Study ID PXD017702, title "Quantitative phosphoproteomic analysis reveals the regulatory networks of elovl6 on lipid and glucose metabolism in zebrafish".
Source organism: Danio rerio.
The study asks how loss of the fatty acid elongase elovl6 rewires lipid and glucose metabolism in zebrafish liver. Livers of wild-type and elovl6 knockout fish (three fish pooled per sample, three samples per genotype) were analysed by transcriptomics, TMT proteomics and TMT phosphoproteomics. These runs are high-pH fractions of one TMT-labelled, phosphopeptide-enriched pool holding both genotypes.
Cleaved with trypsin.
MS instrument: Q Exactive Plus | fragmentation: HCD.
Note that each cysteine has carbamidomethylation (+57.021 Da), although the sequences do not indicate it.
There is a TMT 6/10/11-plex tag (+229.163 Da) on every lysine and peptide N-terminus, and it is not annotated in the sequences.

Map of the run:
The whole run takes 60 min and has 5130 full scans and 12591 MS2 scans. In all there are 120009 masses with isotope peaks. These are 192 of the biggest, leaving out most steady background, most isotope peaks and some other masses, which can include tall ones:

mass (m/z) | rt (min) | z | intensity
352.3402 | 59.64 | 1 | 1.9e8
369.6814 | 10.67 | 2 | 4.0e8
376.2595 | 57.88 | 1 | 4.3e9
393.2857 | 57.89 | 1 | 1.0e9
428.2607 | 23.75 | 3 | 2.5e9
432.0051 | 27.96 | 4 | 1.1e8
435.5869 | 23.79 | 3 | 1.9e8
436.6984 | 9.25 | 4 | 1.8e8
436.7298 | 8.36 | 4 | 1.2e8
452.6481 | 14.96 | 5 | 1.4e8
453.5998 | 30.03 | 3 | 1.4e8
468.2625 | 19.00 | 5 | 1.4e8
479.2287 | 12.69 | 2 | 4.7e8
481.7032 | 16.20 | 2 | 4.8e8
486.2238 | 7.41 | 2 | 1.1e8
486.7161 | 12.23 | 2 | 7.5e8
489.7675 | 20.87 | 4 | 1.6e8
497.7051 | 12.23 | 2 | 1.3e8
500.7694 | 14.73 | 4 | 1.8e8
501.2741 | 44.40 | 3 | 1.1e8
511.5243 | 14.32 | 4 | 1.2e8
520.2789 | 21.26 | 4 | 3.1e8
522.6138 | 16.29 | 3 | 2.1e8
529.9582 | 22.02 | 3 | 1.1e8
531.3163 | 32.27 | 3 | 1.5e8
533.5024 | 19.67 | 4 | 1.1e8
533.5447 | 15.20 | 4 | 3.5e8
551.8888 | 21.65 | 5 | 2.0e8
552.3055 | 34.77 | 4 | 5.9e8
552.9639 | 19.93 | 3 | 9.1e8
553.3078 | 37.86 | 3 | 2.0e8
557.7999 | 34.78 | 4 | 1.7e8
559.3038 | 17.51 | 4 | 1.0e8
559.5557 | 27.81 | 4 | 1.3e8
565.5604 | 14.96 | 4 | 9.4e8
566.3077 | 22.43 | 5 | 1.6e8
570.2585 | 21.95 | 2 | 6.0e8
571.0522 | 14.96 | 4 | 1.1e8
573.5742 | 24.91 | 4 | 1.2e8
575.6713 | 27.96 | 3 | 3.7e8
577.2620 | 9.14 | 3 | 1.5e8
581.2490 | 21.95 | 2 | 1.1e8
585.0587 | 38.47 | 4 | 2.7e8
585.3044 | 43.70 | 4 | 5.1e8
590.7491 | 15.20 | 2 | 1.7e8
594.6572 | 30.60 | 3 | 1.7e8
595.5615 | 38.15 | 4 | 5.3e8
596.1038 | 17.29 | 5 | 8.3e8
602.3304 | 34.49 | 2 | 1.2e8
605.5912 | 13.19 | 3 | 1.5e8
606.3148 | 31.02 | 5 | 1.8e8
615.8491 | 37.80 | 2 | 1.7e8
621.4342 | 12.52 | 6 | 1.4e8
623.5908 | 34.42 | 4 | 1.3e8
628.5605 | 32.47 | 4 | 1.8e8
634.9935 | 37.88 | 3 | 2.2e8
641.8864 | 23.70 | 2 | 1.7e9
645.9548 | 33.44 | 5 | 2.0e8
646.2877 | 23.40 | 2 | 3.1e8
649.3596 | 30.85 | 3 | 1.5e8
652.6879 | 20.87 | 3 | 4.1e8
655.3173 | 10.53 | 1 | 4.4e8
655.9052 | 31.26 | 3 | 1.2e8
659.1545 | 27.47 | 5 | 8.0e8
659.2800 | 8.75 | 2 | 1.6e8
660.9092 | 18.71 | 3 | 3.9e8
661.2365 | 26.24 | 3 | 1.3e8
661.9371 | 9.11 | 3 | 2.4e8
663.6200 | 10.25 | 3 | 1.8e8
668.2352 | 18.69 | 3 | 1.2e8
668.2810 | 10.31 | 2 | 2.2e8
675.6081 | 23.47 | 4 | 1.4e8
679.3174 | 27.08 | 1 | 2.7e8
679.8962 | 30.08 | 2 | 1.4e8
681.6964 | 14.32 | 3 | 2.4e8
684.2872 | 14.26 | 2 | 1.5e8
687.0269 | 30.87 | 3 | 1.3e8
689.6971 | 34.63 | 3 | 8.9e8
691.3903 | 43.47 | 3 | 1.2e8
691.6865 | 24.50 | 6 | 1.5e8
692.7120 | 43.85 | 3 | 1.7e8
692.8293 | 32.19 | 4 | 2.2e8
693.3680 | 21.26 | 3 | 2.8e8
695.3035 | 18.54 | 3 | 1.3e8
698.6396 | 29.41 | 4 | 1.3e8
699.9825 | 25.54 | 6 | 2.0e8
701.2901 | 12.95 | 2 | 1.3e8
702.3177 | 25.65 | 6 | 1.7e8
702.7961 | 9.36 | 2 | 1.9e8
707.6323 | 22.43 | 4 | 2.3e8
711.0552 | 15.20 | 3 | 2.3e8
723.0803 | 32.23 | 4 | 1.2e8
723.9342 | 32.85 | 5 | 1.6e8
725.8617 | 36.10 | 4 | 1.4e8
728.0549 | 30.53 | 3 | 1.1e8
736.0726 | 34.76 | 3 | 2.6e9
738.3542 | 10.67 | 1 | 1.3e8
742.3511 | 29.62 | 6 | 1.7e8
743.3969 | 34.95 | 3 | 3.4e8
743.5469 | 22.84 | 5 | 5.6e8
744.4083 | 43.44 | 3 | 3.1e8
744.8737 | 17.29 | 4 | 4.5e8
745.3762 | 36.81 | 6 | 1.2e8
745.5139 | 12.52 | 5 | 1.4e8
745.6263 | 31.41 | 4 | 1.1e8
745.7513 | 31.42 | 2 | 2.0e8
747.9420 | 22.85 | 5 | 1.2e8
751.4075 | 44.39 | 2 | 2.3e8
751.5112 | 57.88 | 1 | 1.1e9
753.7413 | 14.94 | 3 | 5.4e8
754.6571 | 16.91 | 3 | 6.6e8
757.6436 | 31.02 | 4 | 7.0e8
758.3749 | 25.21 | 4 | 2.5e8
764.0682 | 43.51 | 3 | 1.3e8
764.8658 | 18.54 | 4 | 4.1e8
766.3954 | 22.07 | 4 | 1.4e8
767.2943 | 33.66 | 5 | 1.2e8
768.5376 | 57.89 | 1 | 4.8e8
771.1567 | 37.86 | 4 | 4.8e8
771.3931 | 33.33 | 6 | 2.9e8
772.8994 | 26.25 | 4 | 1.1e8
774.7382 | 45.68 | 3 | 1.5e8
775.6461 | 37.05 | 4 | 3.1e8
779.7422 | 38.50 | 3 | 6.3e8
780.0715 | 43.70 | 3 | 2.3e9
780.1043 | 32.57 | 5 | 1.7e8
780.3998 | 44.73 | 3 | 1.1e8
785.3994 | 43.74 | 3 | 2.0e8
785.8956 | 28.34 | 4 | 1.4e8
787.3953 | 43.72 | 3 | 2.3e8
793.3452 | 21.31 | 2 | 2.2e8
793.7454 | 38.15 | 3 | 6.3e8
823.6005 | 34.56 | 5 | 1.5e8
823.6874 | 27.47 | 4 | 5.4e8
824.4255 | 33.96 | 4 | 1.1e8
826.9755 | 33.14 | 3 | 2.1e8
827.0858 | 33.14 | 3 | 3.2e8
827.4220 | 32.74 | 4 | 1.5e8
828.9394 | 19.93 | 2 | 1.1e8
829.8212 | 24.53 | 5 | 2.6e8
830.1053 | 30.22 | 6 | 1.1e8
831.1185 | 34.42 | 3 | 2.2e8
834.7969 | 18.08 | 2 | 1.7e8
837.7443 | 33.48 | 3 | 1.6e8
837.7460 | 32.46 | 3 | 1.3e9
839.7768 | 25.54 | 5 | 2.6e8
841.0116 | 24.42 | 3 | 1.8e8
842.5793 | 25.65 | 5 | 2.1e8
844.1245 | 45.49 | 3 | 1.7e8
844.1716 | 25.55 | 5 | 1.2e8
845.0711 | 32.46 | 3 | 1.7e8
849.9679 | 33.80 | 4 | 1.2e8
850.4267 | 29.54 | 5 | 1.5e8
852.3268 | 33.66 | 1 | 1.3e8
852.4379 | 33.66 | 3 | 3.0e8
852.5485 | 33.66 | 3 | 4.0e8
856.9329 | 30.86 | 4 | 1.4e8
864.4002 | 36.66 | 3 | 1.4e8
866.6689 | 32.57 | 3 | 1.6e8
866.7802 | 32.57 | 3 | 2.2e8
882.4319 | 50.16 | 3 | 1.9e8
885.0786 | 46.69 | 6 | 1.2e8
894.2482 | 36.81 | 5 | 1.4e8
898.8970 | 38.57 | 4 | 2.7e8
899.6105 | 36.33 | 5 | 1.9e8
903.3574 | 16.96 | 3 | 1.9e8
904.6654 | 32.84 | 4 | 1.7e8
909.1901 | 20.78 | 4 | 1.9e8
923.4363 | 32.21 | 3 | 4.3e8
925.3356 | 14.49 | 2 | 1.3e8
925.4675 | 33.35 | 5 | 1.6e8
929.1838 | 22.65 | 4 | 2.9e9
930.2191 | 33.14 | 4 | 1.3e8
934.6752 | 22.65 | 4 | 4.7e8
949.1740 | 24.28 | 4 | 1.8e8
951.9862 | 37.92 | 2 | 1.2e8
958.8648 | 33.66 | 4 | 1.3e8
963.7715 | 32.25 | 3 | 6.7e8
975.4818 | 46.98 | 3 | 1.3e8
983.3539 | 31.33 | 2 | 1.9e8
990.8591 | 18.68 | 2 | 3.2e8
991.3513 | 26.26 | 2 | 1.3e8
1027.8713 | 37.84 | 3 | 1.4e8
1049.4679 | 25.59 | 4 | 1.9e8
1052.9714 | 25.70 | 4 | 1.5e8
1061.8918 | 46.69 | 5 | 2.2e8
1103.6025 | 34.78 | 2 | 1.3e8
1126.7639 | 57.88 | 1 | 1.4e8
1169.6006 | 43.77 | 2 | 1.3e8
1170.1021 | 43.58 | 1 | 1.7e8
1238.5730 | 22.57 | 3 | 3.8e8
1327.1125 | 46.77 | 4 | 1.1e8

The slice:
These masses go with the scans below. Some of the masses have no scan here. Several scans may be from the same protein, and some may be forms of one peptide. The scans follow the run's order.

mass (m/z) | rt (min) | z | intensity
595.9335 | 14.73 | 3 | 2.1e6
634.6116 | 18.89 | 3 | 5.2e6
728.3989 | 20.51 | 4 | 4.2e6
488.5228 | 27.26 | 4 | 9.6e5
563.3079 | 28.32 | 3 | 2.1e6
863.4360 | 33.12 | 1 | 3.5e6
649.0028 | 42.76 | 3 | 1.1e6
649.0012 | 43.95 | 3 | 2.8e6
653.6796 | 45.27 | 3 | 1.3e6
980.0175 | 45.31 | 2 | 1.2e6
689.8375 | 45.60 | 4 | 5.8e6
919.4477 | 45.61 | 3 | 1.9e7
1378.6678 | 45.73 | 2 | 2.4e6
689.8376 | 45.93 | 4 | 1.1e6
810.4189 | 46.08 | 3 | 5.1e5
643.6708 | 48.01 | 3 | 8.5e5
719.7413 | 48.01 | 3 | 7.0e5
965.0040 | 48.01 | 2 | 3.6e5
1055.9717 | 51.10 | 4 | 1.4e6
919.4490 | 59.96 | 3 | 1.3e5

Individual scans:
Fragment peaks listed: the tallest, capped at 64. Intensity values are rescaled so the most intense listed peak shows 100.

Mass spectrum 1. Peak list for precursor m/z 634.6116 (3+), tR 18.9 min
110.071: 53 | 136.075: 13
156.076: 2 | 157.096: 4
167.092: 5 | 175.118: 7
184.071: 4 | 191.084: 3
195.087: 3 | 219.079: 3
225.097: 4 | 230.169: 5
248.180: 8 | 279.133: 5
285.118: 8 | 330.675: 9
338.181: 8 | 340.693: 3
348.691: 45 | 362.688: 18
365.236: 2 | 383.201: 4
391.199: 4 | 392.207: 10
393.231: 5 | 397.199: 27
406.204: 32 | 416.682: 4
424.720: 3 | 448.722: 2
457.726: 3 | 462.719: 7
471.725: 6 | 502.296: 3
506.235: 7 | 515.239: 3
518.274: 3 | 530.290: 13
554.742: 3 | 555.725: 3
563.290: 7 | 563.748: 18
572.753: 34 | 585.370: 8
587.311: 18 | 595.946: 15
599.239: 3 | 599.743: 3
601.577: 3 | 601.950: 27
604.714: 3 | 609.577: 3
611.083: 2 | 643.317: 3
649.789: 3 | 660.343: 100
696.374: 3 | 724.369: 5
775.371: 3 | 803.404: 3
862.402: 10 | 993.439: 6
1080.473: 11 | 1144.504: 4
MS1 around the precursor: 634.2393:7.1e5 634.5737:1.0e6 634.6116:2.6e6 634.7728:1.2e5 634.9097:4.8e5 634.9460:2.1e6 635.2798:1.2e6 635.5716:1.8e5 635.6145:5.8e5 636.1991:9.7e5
Interpretation: YHGHSMSDPGVS[+79.9663]YR
ID confidence: confident
Next best: none
Fragment assignments:
y1: 175.118
y2: 338.181
b1: 393.231
b2: 530.290
b3: 587.311
b4: 724.369
b4++: 362.688
b5++: 406.204
b6++: 471.725
b7++: 515.239
b8: 1144.504
b8++: 572.753
b10++: 649.789
y5-H3PO4: 563.290
y6-H3PO4: 660.343
y6-H3PO4++: 330.675
y7-H3PO4: 775.371
y8-H3PO4: 862.402
y9-H3PO4: 993.439
y10-H3PO4: 1080.473
b5-H2O++: 397.199
b6-H2O++: 462.719
b7-H2O++: 506.235
b8-H2O++: 563.748
a1: 365.236
a2: 502.296
a4: 696.374
precursor-H3PO4+++: 601.950
int GV: 157.096
int HG-CO: 167.092
int SM-CO: 191.084
int HG: 195.087
int SM: 219.079
int HS: 225.097
immonium H: 110.071
immonium Y: 136.075
intact tag: 230.169

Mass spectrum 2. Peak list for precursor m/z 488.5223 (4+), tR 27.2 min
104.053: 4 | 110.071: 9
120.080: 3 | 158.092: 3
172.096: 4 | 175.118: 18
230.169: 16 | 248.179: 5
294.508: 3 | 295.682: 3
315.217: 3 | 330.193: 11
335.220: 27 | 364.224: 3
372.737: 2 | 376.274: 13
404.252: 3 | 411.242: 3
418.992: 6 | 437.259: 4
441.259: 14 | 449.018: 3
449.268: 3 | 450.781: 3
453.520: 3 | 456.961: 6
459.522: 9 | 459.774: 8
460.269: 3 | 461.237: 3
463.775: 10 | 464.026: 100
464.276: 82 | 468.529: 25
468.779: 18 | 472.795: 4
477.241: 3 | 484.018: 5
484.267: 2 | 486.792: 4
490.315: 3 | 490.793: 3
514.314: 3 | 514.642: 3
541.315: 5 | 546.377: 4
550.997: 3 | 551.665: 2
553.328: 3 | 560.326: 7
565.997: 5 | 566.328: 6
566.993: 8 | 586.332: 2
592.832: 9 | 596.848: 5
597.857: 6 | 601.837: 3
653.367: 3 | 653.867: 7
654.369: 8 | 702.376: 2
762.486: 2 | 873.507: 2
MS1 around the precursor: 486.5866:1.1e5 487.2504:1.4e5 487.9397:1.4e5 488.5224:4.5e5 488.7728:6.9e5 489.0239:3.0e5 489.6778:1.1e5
Interpretation: RFGS[+79.9663]LTVPDKHR
ID confidence: confident
Next best: none
Fragment assignments:
y1: 175.118
y3++: 335.220
y5++: 441.259
y5+++: 294.508
y6++: 490.793
y7++: 541.315
y8++: 597.857
b3++: 295.682
y1-NH3: 158.092
b4-H3PO4++: 330.193
b6-H3PO4: 873.507
b6-H3PO4++: 437.259
b6-H2O++: 477.241
b7-H3PO4++: 486.792
b9-H3PO4++: 592.832
precursor-H3PO4++++: 464.026
precursor-H2O++++: 484.018
precursor-NH3++++: 484.267
immonium H: 110.071
immonium F: 120.080
intact tag: 230.169
precursor-H3PO4++++ isotope: 464.276

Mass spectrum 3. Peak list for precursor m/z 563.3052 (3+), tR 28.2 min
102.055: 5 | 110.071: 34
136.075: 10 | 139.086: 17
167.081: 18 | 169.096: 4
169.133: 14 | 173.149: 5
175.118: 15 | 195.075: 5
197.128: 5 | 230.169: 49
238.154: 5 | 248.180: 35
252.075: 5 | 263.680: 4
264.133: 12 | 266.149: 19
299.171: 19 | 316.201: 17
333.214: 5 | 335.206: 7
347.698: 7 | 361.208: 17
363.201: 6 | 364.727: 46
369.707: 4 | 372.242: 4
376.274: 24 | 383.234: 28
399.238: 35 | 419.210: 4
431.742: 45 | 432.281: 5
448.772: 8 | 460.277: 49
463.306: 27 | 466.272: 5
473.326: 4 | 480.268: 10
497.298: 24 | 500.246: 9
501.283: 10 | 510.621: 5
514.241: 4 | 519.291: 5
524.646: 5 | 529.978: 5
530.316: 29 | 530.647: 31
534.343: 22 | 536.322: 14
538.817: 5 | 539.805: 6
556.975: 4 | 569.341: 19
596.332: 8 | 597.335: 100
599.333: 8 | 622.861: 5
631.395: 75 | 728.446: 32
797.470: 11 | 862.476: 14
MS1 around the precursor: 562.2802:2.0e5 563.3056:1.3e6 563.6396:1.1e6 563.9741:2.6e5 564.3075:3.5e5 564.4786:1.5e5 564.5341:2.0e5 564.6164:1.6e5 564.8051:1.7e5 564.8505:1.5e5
Interpretation: MVHPVS[+79.9663]PPASK
ID confidence: confident
Next best: none
Fragment assignments:
y1: 376.274
y2: 463.306
y3: 534.343
y4: 631.395
y4++: 316.201
y5: 728.446
y5++: 364.727
b1: 361.208
b2: 460.277
b3: 597.335
b3++: 299.171
b4++: 347.698
y6-H3PO4: 797.470
y6-H3PO4++: 399.238
y7-H3PO4++: 448.772
y8-H3PO4++: 497.298
b6-H3PO4: 862.476
b6-H3PO4++: 431.742
b7-H3PO4++: 480.268
a1: 333.214
a2: 432.281
a3: 569.341
precursor-H3PO4+++: 530.647
int PA: 169.096
int PV-CO: 169.133
int PV: 197.128
int PPA: 266.149
immonium H: 110.071
intact tag: 230.169

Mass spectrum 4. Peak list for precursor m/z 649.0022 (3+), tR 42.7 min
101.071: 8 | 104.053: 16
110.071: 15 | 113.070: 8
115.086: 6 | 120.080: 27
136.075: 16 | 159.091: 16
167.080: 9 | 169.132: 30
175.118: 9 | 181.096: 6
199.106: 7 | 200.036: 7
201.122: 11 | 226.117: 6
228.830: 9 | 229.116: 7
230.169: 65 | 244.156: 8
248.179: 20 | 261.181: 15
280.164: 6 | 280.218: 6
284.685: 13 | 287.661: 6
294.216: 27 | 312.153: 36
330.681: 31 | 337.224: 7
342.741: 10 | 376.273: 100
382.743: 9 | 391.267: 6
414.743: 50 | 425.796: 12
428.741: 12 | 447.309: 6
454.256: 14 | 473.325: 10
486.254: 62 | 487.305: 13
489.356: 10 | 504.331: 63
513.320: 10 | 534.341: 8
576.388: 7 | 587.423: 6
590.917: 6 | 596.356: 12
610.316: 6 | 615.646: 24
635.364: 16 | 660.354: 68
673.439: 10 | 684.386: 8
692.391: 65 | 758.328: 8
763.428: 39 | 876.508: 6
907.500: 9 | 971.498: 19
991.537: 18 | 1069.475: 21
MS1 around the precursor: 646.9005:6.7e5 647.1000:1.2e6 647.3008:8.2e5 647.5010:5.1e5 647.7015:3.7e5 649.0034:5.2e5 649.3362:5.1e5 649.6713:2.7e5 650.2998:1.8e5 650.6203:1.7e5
Interpretation: TIS[+79.9663]M[+15.9949]PVDIAGMQK
ID confidence: leaning
Next best: T[+79.9663]ISM[+15.9949]PVDIAGMQK [doubtful]
The peaks do not settle the modification site.
Fragment assignments under the best match:
y1: 376.273
y2: 504.331
y3: 635.364
y4: 692.391
y5: 763.428
y6: 876.508
y7: 991.537
b4: 758.328
b7: 1069.475
y2-NH3: 487.305
y2-NH3++: 244.156
b3-H3PO4: 513.320
b4-H3PO4: 660.354
b7-H3PO4: 971.498
int PVD: 312.153
immonium Q: 101.071
immonium M: 104.053
intact tag: 230.169

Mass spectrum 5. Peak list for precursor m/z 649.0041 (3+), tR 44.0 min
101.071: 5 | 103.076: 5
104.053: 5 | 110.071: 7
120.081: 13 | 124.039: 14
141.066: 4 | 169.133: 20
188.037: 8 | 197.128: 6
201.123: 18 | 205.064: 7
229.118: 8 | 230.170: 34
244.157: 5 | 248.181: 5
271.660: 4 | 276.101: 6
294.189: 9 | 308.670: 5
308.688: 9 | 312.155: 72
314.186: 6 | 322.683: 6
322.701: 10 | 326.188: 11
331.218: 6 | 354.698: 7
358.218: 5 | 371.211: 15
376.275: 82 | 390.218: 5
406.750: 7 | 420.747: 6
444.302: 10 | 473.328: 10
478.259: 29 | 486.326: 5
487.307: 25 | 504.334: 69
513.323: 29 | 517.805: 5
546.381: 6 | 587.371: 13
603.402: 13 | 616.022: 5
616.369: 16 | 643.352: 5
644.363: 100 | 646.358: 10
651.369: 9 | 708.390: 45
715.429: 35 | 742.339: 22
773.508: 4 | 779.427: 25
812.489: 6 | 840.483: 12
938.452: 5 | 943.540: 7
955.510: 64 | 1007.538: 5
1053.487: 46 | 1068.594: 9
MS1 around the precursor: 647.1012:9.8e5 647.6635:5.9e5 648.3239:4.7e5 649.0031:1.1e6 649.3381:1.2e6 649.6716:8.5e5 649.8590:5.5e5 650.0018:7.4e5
Interpretation: TIS[+79.9663]MPVDIAGM[+15.9949]QK
ID confidence: confident
Next best: none
Fragment assignments:
y1: 376.275
y2: 504.334
y3: 651.369
y3++: 326.188
y4: 708.390
y4++: 354.698
y5: 779.427
y5++: 390.218
y7: 1007.538
b1: 331.218
b2: 444.302
b4: 742.339
b6: 938.452
b7: 1053.487
y2-H2O: 486.326
y2-NH3: 487.307
y2-NH3++: 244.157
y3-CH4SO: 587.371
y3-CH4SO++: 294.189
y4-CH4SO++: 322.701
y5-CH4SO: 715.429
y5-CH4SO++: 358.218
y7-CH4SO: 943.540
b3-H3PO4: 513.323
b4-H3PO4: 644.363
b6-H3PO4: 840.483
b7-H3PO4: 955.510
b8-H3PO4: 1068.594
int PV-CO: 169.133
int PV: 197.128
int DI-CO: 201.123
int GM[+15.9949]: 205.064
int DI: 229.118
int M[+15.9949]Q: 276.101
int PVD: 312.155
immonium Q: 101.071
immonium M: 104.053
intact tag: 230.170

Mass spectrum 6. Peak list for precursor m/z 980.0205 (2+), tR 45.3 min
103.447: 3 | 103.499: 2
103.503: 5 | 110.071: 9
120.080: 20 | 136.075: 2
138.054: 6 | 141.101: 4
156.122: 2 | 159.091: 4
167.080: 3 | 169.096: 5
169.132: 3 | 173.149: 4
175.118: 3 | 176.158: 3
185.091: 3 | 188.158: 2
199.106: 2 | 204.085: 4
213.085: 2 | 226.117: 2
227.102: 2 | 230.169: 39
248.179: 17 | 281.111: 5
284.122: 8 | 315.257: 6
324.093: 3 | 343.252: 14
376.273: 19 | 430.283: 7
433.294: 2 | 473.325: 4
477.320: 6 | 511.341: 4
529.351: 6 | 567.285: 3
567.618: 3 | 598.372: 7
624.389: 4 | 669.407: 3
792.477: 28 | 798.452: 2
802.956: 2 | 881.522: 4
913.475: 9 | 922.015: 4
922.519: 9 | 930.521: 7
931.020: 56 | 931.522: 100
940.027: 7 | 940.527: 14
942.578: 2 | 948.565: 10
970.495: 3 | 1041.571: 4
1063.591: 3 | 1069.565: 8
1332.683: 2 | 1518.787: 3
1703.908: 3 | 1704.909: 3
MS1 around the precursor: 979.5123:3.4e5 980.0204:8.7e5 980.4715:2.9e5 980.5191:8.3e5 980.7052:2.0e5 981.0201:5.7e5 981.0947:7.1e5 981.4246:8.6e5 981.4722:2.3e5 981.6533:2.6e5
Interpretation: ISVS[+79.9663]AEDGVPAFTK
ID confidence: confident
Next best: none
Fragment assignments:
y1: 376.273
y2: 477.320
y3: 624.389
y5: 792.477
y7: 948.565
y8: 1063.591
b1: 343.252
b2: 430.283
b3: 529.351
y11-H3PO4: 1332.683
y13-H3PO4: 1518.787
b3-H2O: 511.341
b4-H3PO4: 598.372
b5-H3PO4: 669.407
b6-H3PO4: 798.452
b7-H3PO4: 913.475
b8-H3PO4: 970.495
b9-H3PO4: 1069.565
a1: 315.257
precursor-H3PO4++: 931.020
int PA-CO: 141.101
int PA: 169.096
immonium F: 120.080
intact tag: 230.169
precursor-H3PO4++ isotope: 931.522

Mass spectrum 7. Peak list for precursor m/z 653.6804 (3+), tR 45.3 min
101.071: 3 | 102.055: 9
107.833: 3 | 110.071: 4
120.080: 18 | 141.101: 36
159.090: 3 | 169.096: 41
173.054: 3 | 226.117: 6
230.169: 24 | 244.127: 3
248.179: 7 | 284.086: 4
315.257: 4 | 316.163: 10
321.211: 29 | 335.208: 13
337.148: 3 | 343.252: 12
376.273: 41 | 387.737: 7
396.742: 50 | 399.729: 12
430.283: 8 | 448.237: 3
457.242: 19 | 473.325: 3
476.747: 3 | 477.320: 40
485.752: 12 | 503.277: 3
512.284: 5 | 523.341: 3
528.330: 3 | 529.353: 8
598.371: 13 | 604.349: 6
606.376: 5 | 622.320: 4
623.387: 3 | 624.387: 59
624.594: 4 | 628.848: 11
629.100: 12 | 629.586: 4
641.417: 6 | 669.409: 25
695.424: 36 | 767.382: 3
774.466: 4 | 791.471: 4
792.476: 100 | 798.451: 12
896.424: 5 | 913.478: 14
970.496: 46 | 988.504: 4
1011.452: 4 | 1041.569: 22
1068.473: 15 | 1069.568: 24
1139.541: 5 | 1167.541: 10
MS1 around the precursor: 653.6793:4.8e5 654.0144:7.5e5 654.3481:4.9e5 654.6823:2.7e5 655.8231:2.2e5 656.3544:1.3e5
The same neutral mass as scan 6, in a different charge state and at about the same time. Recurring here: that scan's b1, b2, b3, y1, y2, y3 and y5.
Interpretation: ISVS[+79.9663]AEDGVPAFTK
ID confidence: confident
Next best: none
Fragment assignments:
y1: 376.273
y2: 477.320
y3: 624.387
y4: 695.424
y5: 792.476
y5++: 396.742
b1: 343.252
b2: 430.283
b3: 529.353
b5: 767.382
b6: 896.424
b7: 1011.452
b8: 1068.473
b9: 1167.541
y3-H2O: 606.376
y5-H2O: 774.466
y5-H2O++: 387.737
b4-H3PO4: 598.371
b5-H3PO4: 669.409
b6-H3PO4: 798.451
b7-H3PO4: 913.478
b8-H3PO4: 970.496
b9-H3PO4: 1069.568
a1: 315.257
a9: 1139.541
int PA-CO: 141.101
int PA: 169.096
int DG: 173.054
int PAF: 316.163
immonium E: 102.055
immonium F: 120.080
intact tag: 230.169

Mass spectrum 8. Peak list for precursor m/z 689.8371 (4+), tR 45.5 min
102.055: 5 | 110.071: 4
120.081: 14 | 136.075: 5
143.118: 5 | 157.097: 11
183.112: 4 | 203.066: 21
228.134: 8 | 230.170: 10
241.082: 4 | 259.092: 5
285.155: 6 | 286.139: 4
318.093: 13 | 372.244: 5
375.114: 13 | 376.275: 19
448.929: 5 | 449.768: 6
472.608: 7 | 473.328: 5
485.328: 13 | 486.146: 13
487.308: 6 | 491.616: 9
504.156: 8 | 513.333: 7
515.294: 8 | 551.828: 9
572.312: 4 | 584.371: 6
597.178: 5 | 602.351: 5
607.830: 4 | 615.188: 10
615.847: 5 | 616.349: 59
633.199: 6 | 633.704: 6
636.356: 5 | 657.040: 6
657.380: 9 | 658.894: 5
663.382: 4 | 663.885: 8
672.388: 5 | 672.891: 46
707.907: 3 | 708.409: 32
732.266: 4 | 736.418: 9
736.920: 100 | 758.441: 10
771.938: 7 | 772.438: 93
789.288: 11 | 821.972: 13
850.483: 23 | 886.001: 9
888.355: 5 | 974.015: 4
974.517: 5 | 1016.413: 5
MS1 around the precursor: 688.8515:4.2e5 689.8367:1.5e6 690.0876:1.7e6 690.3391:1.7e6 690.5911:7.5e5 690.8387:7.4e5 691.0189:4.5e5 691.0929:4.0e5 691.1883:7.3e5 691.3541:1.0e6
Interpretation: LKGSEEELAGAVGAVGVEEGDS[+79.9663]D
ID confidence: confident
Next best: none
Fragment assignments:
b5++: 487.308
b6++: 551.828
b7++: 616.349
b8++: 672.891
b9++: 708.409
b10++: 736.920
b11++: 772.438
b12++: 821.972
b13++: 850.483
b14++: 886.001
y2-H3PO4: 203.066
y3-H3PO4: 318.093
y4-H3PO4: 375.114
y5-H3PO4: 504.156
y6-H3PO4: 633.199
y7-H3PO4: 732.266
y8-H3PO4: 789.288
y9-H3PO4: 888.355
y11-H3PO4: 1016.413
b7-NH3++: 607.830
b8-H2O++: 663.885
int VG: 157.097
int GAV: 228.134
int EE-H2O: 241.082
int EE: 259.092
int GAVG: 285.155
int GVE: 286.139
immonium E: 102.055
intact tag: 230.170

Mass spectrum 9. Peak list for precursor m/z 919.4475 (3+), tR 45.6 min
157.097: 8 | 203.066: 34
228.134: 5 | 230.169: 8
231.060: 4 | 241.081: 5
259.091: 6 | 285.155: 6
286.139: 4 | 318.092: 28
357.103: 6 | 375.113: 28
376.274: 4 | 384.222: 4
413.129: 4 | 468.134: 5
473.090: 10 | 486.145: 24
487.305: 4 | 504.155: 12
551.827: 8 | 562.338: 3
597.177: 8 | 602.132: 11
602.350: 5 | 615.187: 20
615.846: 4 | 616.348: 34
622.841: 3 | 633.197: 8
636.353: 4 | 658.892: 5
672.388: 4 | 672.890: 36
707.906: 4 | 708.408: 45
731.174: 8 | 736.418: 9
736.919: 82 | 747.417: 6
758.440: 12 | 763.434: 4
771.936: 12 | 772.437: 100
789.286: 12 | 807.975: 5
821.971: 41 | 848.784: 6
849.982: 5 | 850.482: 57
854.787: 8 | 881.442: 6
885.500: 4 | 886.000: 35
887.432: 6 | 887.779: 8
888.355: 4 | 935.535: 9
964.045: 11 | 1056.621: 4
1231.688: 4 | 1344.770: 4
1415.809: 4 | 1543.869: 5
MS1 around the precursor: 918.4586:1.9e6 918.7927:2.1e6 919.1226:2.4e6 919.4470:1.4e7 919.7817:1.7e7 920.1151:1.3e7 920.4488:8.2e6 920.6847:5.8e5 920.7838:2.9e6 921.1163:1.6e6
The same neutral mass as scan 8, at another charge and at about the same time. Shared peaks include scan 8's b7++, b8++, b9++, b10++, b11++, b12++, b13++ and b14++.
Interpretation: LKGSEEELAGAVGAVGVEEGDS[+79.9663]D
ID confidence: confident
Next best: none
Fragment assignments:
y4: 473.090
y5: 602.132
y6: 731.174
b5++: 487.305
b6++: 551.827
b7: 1231.688
b7++: 616.348
b8: 1344.770
b8++: 672.890
b9: 1415.809
b9++: 708.408
b10++: 736.919
b11: 1543.869
b11++: 772.437
b12++: 821.971
b13++: 850.482
b14++: 886.000
b15++: 935.535
b16++: 964.045
y2-H3PO4: 203.066
y3-H3PO4: 318.092
y4-H3PO4: 375.113
y5-H3PO4: 504.155
y6-H3PO4: 633.197
y8-H3PO4: 789.286
y9-H3PO4: 888.355
b11-H2O++: 763.434
int VG: 157.097
int GAV: 228.134
int EE-H2O: 241.081
int EE: 259.091
int GAVG: 285.155
int GVE: 286.139
intact tag: 230.169

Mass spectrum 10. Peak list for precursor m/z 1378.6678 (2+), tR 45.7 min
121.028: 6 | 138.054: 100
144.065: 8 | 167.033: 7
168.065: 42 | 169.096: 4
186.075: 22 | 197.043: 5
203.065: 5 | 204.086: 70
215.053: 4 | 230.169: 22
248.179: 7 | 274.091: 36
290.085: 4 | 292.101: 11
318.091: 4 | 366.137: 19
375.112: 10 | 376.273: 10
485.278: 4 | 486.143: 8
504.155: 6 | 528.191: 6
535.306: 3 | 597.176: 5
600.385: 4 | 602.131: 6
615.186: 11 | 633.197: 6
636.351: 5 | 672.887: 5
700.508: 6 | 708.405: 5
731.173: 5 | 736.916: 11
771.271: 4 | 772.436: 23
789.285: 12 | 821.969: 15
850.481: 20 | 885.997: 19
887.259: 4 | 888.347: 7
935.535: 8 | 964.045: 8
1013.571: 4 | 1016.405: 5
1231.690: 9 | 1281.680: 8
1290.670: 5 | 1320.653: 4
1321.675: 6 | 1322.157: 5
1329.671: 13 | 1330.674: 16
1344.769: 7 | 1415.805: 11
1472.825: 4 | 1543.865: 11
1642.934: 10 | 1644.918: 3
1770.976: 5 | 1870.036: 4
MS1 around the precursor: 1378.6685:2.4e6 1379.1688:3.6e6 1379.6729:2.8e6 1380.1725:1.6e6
Same neutral mass as scan 9, at another charge and at about the same time. Recurring here: that scan's b11++, b12++, b13++, b14++, b15++, b16++, y5 and y6.
Interpretation: LKGSEEELAGAVGAVGVEEGDS[+79.9663]D
ID confidence: confident
Next best: none
Fragment assignments:
y5: 602.131
y6: 731.173
y8: 887.259
b2: 700.508
b7: 1231.690
b8: 1344.769
b9: 1415.805
b10: 1472.825
b11: 1543.865
b11++: 772.436
b12: 1642.934
b12++: 821.969
b13++: 850.481
b14: 1770.976
b14++: 885.997
b15++: 935.535
b16++: 964.045
b17++: 1013.571
y2-H3PO4: 203.065
y3-H3PO4: 318.091
y4-H3PO4: 375.112
y5-H3PO4: 504.155
y6-H3PO4: 633.197
y8-H3PO4: 789.285
y9-H3PO4: 888.347
y11-H3PO4: 1016.405
precursor-H3PO4++: 1329.671
intact tag: 230.169

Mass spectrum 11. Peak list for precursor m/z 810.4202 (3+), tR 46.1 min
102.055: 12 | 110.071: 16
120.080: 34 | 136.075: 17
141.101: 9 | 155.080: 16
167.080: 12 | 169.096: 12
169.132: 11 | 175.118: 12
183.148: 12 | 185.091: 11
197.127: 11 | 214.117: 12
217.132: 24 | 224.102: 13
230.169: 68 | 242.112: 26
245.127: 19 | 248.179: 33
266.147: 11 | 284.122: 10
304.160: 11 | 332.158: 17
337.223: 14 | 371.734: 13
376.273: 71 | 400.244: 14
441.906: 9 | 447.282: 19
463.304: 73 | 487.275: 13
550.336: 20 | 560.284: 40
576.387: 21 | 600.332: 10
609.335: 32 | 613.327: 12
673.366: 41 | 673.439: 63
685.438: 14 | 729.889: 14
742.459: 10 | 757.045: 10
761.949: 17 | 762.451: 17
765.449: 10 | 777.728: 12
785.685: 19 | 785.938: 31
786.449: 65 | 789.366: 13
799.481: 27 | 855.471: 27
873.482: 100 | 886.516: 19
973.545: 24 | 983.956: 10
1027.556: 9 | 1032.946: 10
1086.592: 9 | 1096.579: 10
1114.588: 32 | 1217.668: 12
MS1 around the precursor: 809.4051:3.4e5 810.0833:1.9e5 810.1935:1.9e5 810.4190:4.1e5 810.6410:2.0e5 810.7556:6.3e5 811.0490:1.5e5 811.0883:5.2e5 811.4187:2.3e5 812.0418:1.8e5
Interpretation: SQDLLSPGSPFSSGS[+79.9663]PLSK
ID confidence: confident
Next best: none
Fragment assignments:
y1: 376.273
y2: 463.304
y3: 576.387
y4: 673.439
y4++: 337.223
b3: 560.284
b4: 673.366
b5: 786.449
b6: 873.482
b8: 1027.556
b9: 1114.588
y5-H3PO4: 742.459
y5-H3PO4++: 371.734
y6-H3PO4: 799.481
y6-H3PO4++: 400.244
y7-H3PO4: 886.516
y8-H3PO4: 973.545
y8-H3PO4++: 487.275
y10-H3PO4: 1217.668
y10-H3PO4++: 609.335
y13-H3PO4++: 729.889
b6-H2O: 855.471
b9-H2O: 1096.579
a9: 1086.592
int PG: 155.080
int SP-H2O: 167.080
int SP: 185.091
int PF-CO: 217.132
int SPG-H2O: 224.102
int SPG: 242.112
int PF: 245.127
int SPF: 332.158
immonium F: 120.080
intact tag: 230.169

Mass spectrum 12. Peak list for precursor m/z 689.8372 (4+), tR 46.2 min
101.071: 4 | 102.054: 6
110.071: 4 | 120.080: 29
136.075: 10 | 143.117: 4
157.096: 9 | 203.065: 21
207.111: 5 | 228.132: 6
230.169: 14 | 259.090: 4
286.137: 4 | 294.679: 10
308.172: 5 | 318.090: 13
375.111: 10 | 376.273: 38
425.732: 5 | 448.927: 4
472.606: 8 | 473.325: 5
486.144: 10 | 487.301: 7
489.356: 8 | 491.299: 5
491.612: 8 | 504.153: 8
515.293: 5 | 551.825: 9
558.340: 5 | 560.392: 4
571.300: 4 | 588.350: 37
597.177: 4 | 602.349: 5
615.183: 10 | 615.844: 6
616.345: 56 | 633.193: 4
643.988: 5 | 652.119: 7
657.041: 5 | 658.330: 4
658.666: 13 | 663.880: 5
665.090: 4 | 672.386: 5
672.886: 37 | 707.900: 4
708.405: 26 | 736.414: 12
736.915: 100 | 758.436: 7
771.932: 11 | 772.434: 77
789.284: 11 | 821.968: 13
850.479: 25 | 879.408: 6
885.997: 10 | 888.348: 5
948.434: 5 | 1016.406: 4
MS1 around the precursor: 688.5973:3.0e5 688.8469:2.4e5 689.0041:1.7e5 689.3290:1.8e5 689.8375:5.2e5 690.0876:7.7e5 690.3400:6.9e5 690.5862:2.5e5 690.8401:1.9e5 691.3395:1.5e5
Same precursor as scan 8. Shared peaks include scan 8's b7++, b8++, b9++, b10++, b11++, b12++, b13++ and b14++.
Interpretation: LKGSEEELAGAVGAVGVEEGDS[+79.9663]D
ID confidence: confident
Next best: none
Fragment assignments:
b5++: 487.301
b6++: 551.825
b7++: 616.345
b8++: 672.886
b9++: 708.405
b10++: 736.915
b11++: 772.434
b12++: 821.968
b13++: 850.479
b14++: 885.997
y2-H3PO4: 203.065
y3-H3PO4: 318.090
y4-H3PO4: 375.111
y5-H3PO4: 504.153
y6-H3PO4: 633.193
y8-H3PO4: 789.284
y9-H3PO4: 888.348
y11-H3PO4: 1016.406
b8-H2O++: 663.880
int VG: 157.096
int GAV: 228.132
int EE: 259.090
int GVE: 286.137
immonium E: 102.054
intact tag: 230.169

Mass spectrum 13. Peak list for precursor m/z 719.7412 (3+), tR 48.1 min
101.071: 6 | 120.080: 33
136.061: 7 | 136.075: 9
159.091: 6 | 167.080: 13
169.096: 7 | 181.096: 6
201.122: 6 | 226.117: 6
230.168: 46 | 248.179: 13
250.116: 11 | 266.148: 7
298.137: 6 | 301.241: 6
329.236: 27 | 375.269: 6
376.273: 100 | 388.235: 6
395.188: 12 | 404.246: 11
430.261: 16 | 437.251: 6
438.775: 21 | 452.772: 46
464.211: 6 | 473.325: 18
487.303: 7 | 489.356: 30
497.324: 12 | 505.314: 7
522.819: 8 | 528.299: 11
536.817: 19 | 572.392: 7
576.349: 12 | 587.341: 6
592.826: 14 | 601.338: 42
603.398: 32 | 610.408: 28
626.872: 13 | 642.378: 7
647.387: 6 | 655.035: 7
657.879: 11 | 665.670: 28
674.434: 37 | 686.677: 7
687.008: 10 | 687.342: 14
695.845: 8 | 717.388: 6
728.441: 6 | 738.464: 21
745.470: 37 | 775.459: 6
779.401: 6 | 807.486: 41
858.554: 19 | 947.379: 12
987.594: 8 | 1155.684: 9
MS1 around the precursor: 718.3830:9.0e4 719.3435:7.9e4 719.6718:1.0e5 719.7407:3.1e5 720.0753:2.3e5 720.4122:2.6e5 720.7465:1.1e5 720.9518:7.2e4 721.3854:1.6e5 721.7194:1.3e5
Interpretation: VPALQS[+79.9663]PPAELAANIK
ID confidence: confident
Next best: none
Fragment assignments:
y1: 376.273
y2: 489.356
y3: 603.398
y4: 674.434
y5: 745.470
y6: 858.554
y7: 987.594
y9: 1155.684
y10++: 626.872
b1: 329.236
b3: 497.324
b4: 610.408
b5: 738.464
y5-NH3: 728.441
b6-H3PO4: 807.486
a1: 301.241
int PA: 169.096
int PPA: 266.148
int PAE: 298.137
int PPAE: 395.188
immonium Q: 101.071
intact tag: 230.168

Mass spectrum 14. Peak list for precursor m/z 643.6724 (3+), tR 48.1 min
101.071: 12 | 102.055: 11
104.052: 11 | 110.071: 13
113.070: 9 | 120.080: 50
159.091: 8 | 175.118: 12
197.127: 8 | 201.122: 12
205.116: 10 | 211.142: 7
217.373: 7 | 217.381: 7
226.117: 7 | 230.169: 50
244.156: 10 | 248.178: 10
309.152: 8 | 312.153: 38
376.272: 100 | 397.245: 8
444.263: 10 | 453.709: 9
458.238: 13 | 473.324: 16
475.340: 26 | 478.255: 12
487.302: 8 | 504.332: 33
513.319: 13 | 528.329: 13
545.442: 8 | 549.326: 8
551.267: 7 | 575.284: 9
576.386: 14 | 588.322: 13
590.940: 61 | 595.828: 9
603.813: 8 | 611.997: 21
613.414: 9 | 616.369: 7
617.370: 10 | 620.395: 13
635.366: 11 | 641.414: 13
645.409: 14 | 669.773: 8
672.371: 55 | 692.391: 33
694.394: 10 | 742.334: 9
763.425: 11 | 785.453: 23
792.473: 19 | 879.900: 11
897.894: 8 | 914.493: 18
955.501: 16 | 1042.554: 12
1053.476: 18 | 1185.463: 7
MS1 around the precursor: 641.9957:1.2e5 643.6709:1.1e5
Compared with scan 5, the neutral mass is about 16.00 Da lighter. Recurring here: that scan's b4, b7, y1 and y2. Moved by the same mass: that scan's y3 to 635.366, y4 to 692.391, y5 to 763.425.
Interpretation: TIS[+79.9663]MPVDIAGMQK
ID confidence: fairly confident
Next best: T[+79.9663]ISMPVDIAGMQK [doubtful]
The peaks do not settle the modification site.
Fragment assignments under the best match:
y1: 376.272
y2: 504.332
y3: 635.366
y4: 692.391
y5: 763.425
b4: 742.334
b7: 1053.476
y2-NH3: 487.302
y2-NH3++: 244.156
b3-H3PO4: 513.319
b7-H3PO4: 955.501
int PVD: 312.153
immonium Q: 101.071
immonium M: 104.052
intact tag: 230.169

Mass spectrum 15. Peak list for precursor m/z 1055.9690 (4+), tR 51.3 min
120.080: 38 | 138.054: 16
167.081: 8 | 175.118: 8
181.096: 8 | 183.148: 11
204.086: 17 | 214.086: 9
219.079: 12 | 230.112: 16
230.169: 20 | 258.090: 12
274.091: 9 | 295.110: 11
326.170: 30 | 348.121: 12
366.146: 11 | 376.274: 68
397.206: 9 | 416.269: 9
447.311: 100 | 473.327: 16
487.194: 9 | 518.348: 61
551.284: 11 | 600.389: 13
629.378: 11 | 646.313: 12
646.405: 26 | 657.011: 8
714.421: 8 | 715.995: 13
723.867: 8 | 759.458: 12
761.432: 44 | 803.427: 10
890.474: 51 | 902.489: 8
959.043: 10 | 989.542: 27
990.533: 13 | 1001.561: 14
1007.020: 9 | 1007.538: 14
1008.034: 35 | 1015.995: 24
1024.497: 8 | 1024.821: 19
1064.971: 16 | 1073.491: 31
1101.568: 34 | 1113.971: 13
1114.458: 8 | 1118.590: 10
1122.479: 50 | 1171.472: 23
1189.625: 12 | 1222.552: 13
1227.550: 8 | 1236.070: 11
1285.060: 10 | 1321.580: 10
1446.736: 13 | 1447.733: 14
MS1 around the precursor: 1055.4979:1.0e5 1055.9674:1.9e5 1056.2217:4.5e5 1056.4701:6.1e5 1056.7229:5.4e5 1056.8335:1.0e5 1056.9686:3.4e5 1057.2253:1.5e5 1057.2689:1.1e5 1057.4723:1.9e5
Interpretation: KQFQS[+79.9663]GGGGGGGGS[+79.9663]DSEDDPLDAFM[+15.9949]AEVEDQAAK
ID confidence: doubtful
Next best: KQFQS[+79.9663]GGGGGGGGSDS[+79.9663]EDDPLDAFM[+15.9949]AEVEDQAAK [doubtful]; KQFQSGGGGGGGGS[+79.9663]DS[+79.9663]EDDPLDAFM[+15.9949]AEVEDQAAK [doubtful]
The peaks do not settle the modification site.
Fragment assignments under the best match:
y1: 376.274
y2: 447.311
y3: 518.348
y4: 646.405
y5: 761.432
y6: 890.474
y7: 989.542
y8: 1118.590
y9: 1189.625
b19++: 1171.472
y4-NH3: 629.378
y8-NH3: 1101.568
y8-NH3++: 551.284
b18-H3PO4++: 1064.971
b19-H3PO4++: 1122.479
b21-H3PO4++: 1227.550
b22-H3PO4++: 1285.060
int M[+15.9949]A: 219.079
int FM[+15.9949]: 295.110
int DPL: 326.170
int M[+15.9949]AE: 348.121
int AFM[+15.9949]: 366.146
int PLDA: 397.206
immonium F: 120.080
intact tag: 230.169

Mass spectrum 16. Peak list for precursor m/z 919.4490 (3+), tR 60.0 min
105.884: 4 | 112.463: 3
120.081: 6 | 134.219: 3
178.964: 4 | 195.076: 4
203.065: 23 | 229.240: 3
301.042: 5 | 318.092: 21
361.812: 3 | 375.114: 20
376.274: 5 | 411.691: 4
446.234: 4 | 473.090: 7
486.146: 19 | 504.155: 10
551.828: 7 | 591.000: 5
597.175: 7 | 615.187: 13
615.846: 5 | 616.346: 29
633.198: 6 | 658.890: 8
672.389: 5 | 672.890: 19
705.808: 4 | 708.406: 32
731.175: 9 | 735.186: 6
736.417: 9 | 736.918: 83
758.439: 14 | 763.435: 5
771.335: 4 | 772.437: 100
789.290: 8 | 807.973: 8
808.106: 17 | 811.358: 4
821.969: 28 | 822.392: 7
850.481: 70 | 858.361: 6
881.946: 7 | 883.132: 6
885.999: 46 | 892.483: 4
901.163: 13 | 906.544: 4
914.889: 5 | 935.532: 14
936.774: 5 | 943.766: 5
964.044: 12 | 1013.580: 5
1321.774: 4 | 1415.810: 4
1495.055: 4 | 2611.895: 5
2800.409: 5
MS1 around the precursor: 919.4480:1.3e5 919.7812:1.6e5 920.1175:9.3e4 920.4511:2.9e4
The same neutral mass as scan 10, at another charge, but 14 min later. Shared peaks include that scan's b11++, b12++, b13++, b14++, b15++, b16++, b17++ and y6.
Interpretation: LKGSEEELAGAVGAVGVEEGDS[+79.9663]D
ID confidence: confident
Next best: none
Fragment assignments:
y2: 301.042
y4: 473.090
y6: 731.175
b6++: 551.828
b7++: 616.346
b8++: 672.890
b9: 1415.810
b9++: 708.406
b10++: 736.918
b11++: 772.437
b12++: 821.969
b13++: 850.481
b14++: 885.999
b15++: 935.532
b16++: 964.044
b17++: 1013.580
y2-H3PO4: 203.065
y3-H3PO4: 318.092
y4-H3PO4: 375.114
y5-H3PO4: 504.155
y6-H3PO4: 633.198
y8-H3PO4: 789.290
b11-H2O++: 763.435

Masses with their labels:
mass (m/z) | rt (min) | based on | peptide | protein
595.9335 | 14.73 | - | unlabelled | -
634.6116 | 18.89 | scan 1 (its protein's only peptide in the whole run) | YHGHSMSDPGVS[+79.9663]YR | pdha1a (rests on one peptide)
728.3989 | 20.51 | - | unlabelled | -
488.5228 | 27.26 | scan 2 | RFGS[+79.9663]LTVPDKHR | pnpla6
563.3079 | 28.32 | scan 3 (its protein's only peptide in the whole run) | MVHPVS[+79.9663]PPASK | tyw1 (rests on one peptide)
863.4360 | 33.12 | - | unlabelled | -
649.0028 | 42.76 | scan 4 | TIS[+79.9663]M[+15.9949]PVDIAGMQK (site uncertain) | pnpla6
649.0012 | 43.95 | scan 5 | TIS[+79.9663]MPVDIAGM[+15.9949]QK | pnpla6
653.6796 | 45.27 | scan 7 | ISVS[+79.9663]AEDGVPAFTK | pnpla6
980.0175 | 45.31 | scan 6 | ISVS[+79.9663]AEDGVPAFTK | pnpla6
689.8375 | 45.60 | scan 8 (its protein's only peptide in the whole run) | LKGSEEELAGAVGAVGVEEGDS[+79.9663]D | ccdc12 (rests on one peptide)
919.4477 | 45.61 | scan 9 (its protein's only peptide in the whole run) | LKGSEEELAGAVGAVGVEEGDS[+79.9663]D | ccdc12 (rests on one peptide)
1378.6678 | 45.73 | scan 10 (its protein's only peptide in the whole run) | LKGSEEELAGAVGAVGVEEGDS[+79.9663]D | ccdc12 (rests on one peptide)
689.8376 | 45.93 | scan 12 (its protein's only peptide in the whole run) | LKGSEEELAGAVGAVGVEEGDS[+79.9663]D | ccdc12 (rests on one peptide)
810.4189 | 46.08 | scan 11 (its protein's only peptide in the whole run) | SQDLLSPGSPFSSGS[+79.9663]PLSK | LOW QUALITY PROTEIN: hyccin 2 (A0AC58GTF4) (rests on one peptide)
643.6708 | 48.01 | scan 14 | TIS[+79.9663]MPVDIAGMQK (site uncertain) | pnpla6
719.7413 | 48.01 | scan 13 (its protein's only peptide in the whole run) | VPALQS[+79.9663]PPAELAANIK | plin1 (rests on one peptide)
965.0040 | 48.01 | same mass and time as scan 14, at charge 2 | TIS[+79.9663]MPVDIAGMQK (site uncertain) | pnpla6
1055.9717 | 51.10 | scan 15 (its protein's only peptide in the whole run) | KQFQS[+79.9663]GGGGGGGGS[+79.9663]DSEDDPLDAFM[+15.9949]AEVEDQAAK (site uncertain) | ddx42 (rests on one peptide)
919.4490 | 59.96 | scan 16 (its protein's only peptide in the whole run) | LKGSEEELAGAVGAVGVEEGDS[+79.9663]D | ccdc12 (rests on one peptide)

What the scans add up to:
- Scans 2, 4, 5, 6, 7 and 14: 3 peptides of lysophospholipase (pnpla6, A0A8M2B6R2). These scans cover residues 343-354, 379-391 and 406-419 of its 1343 residues.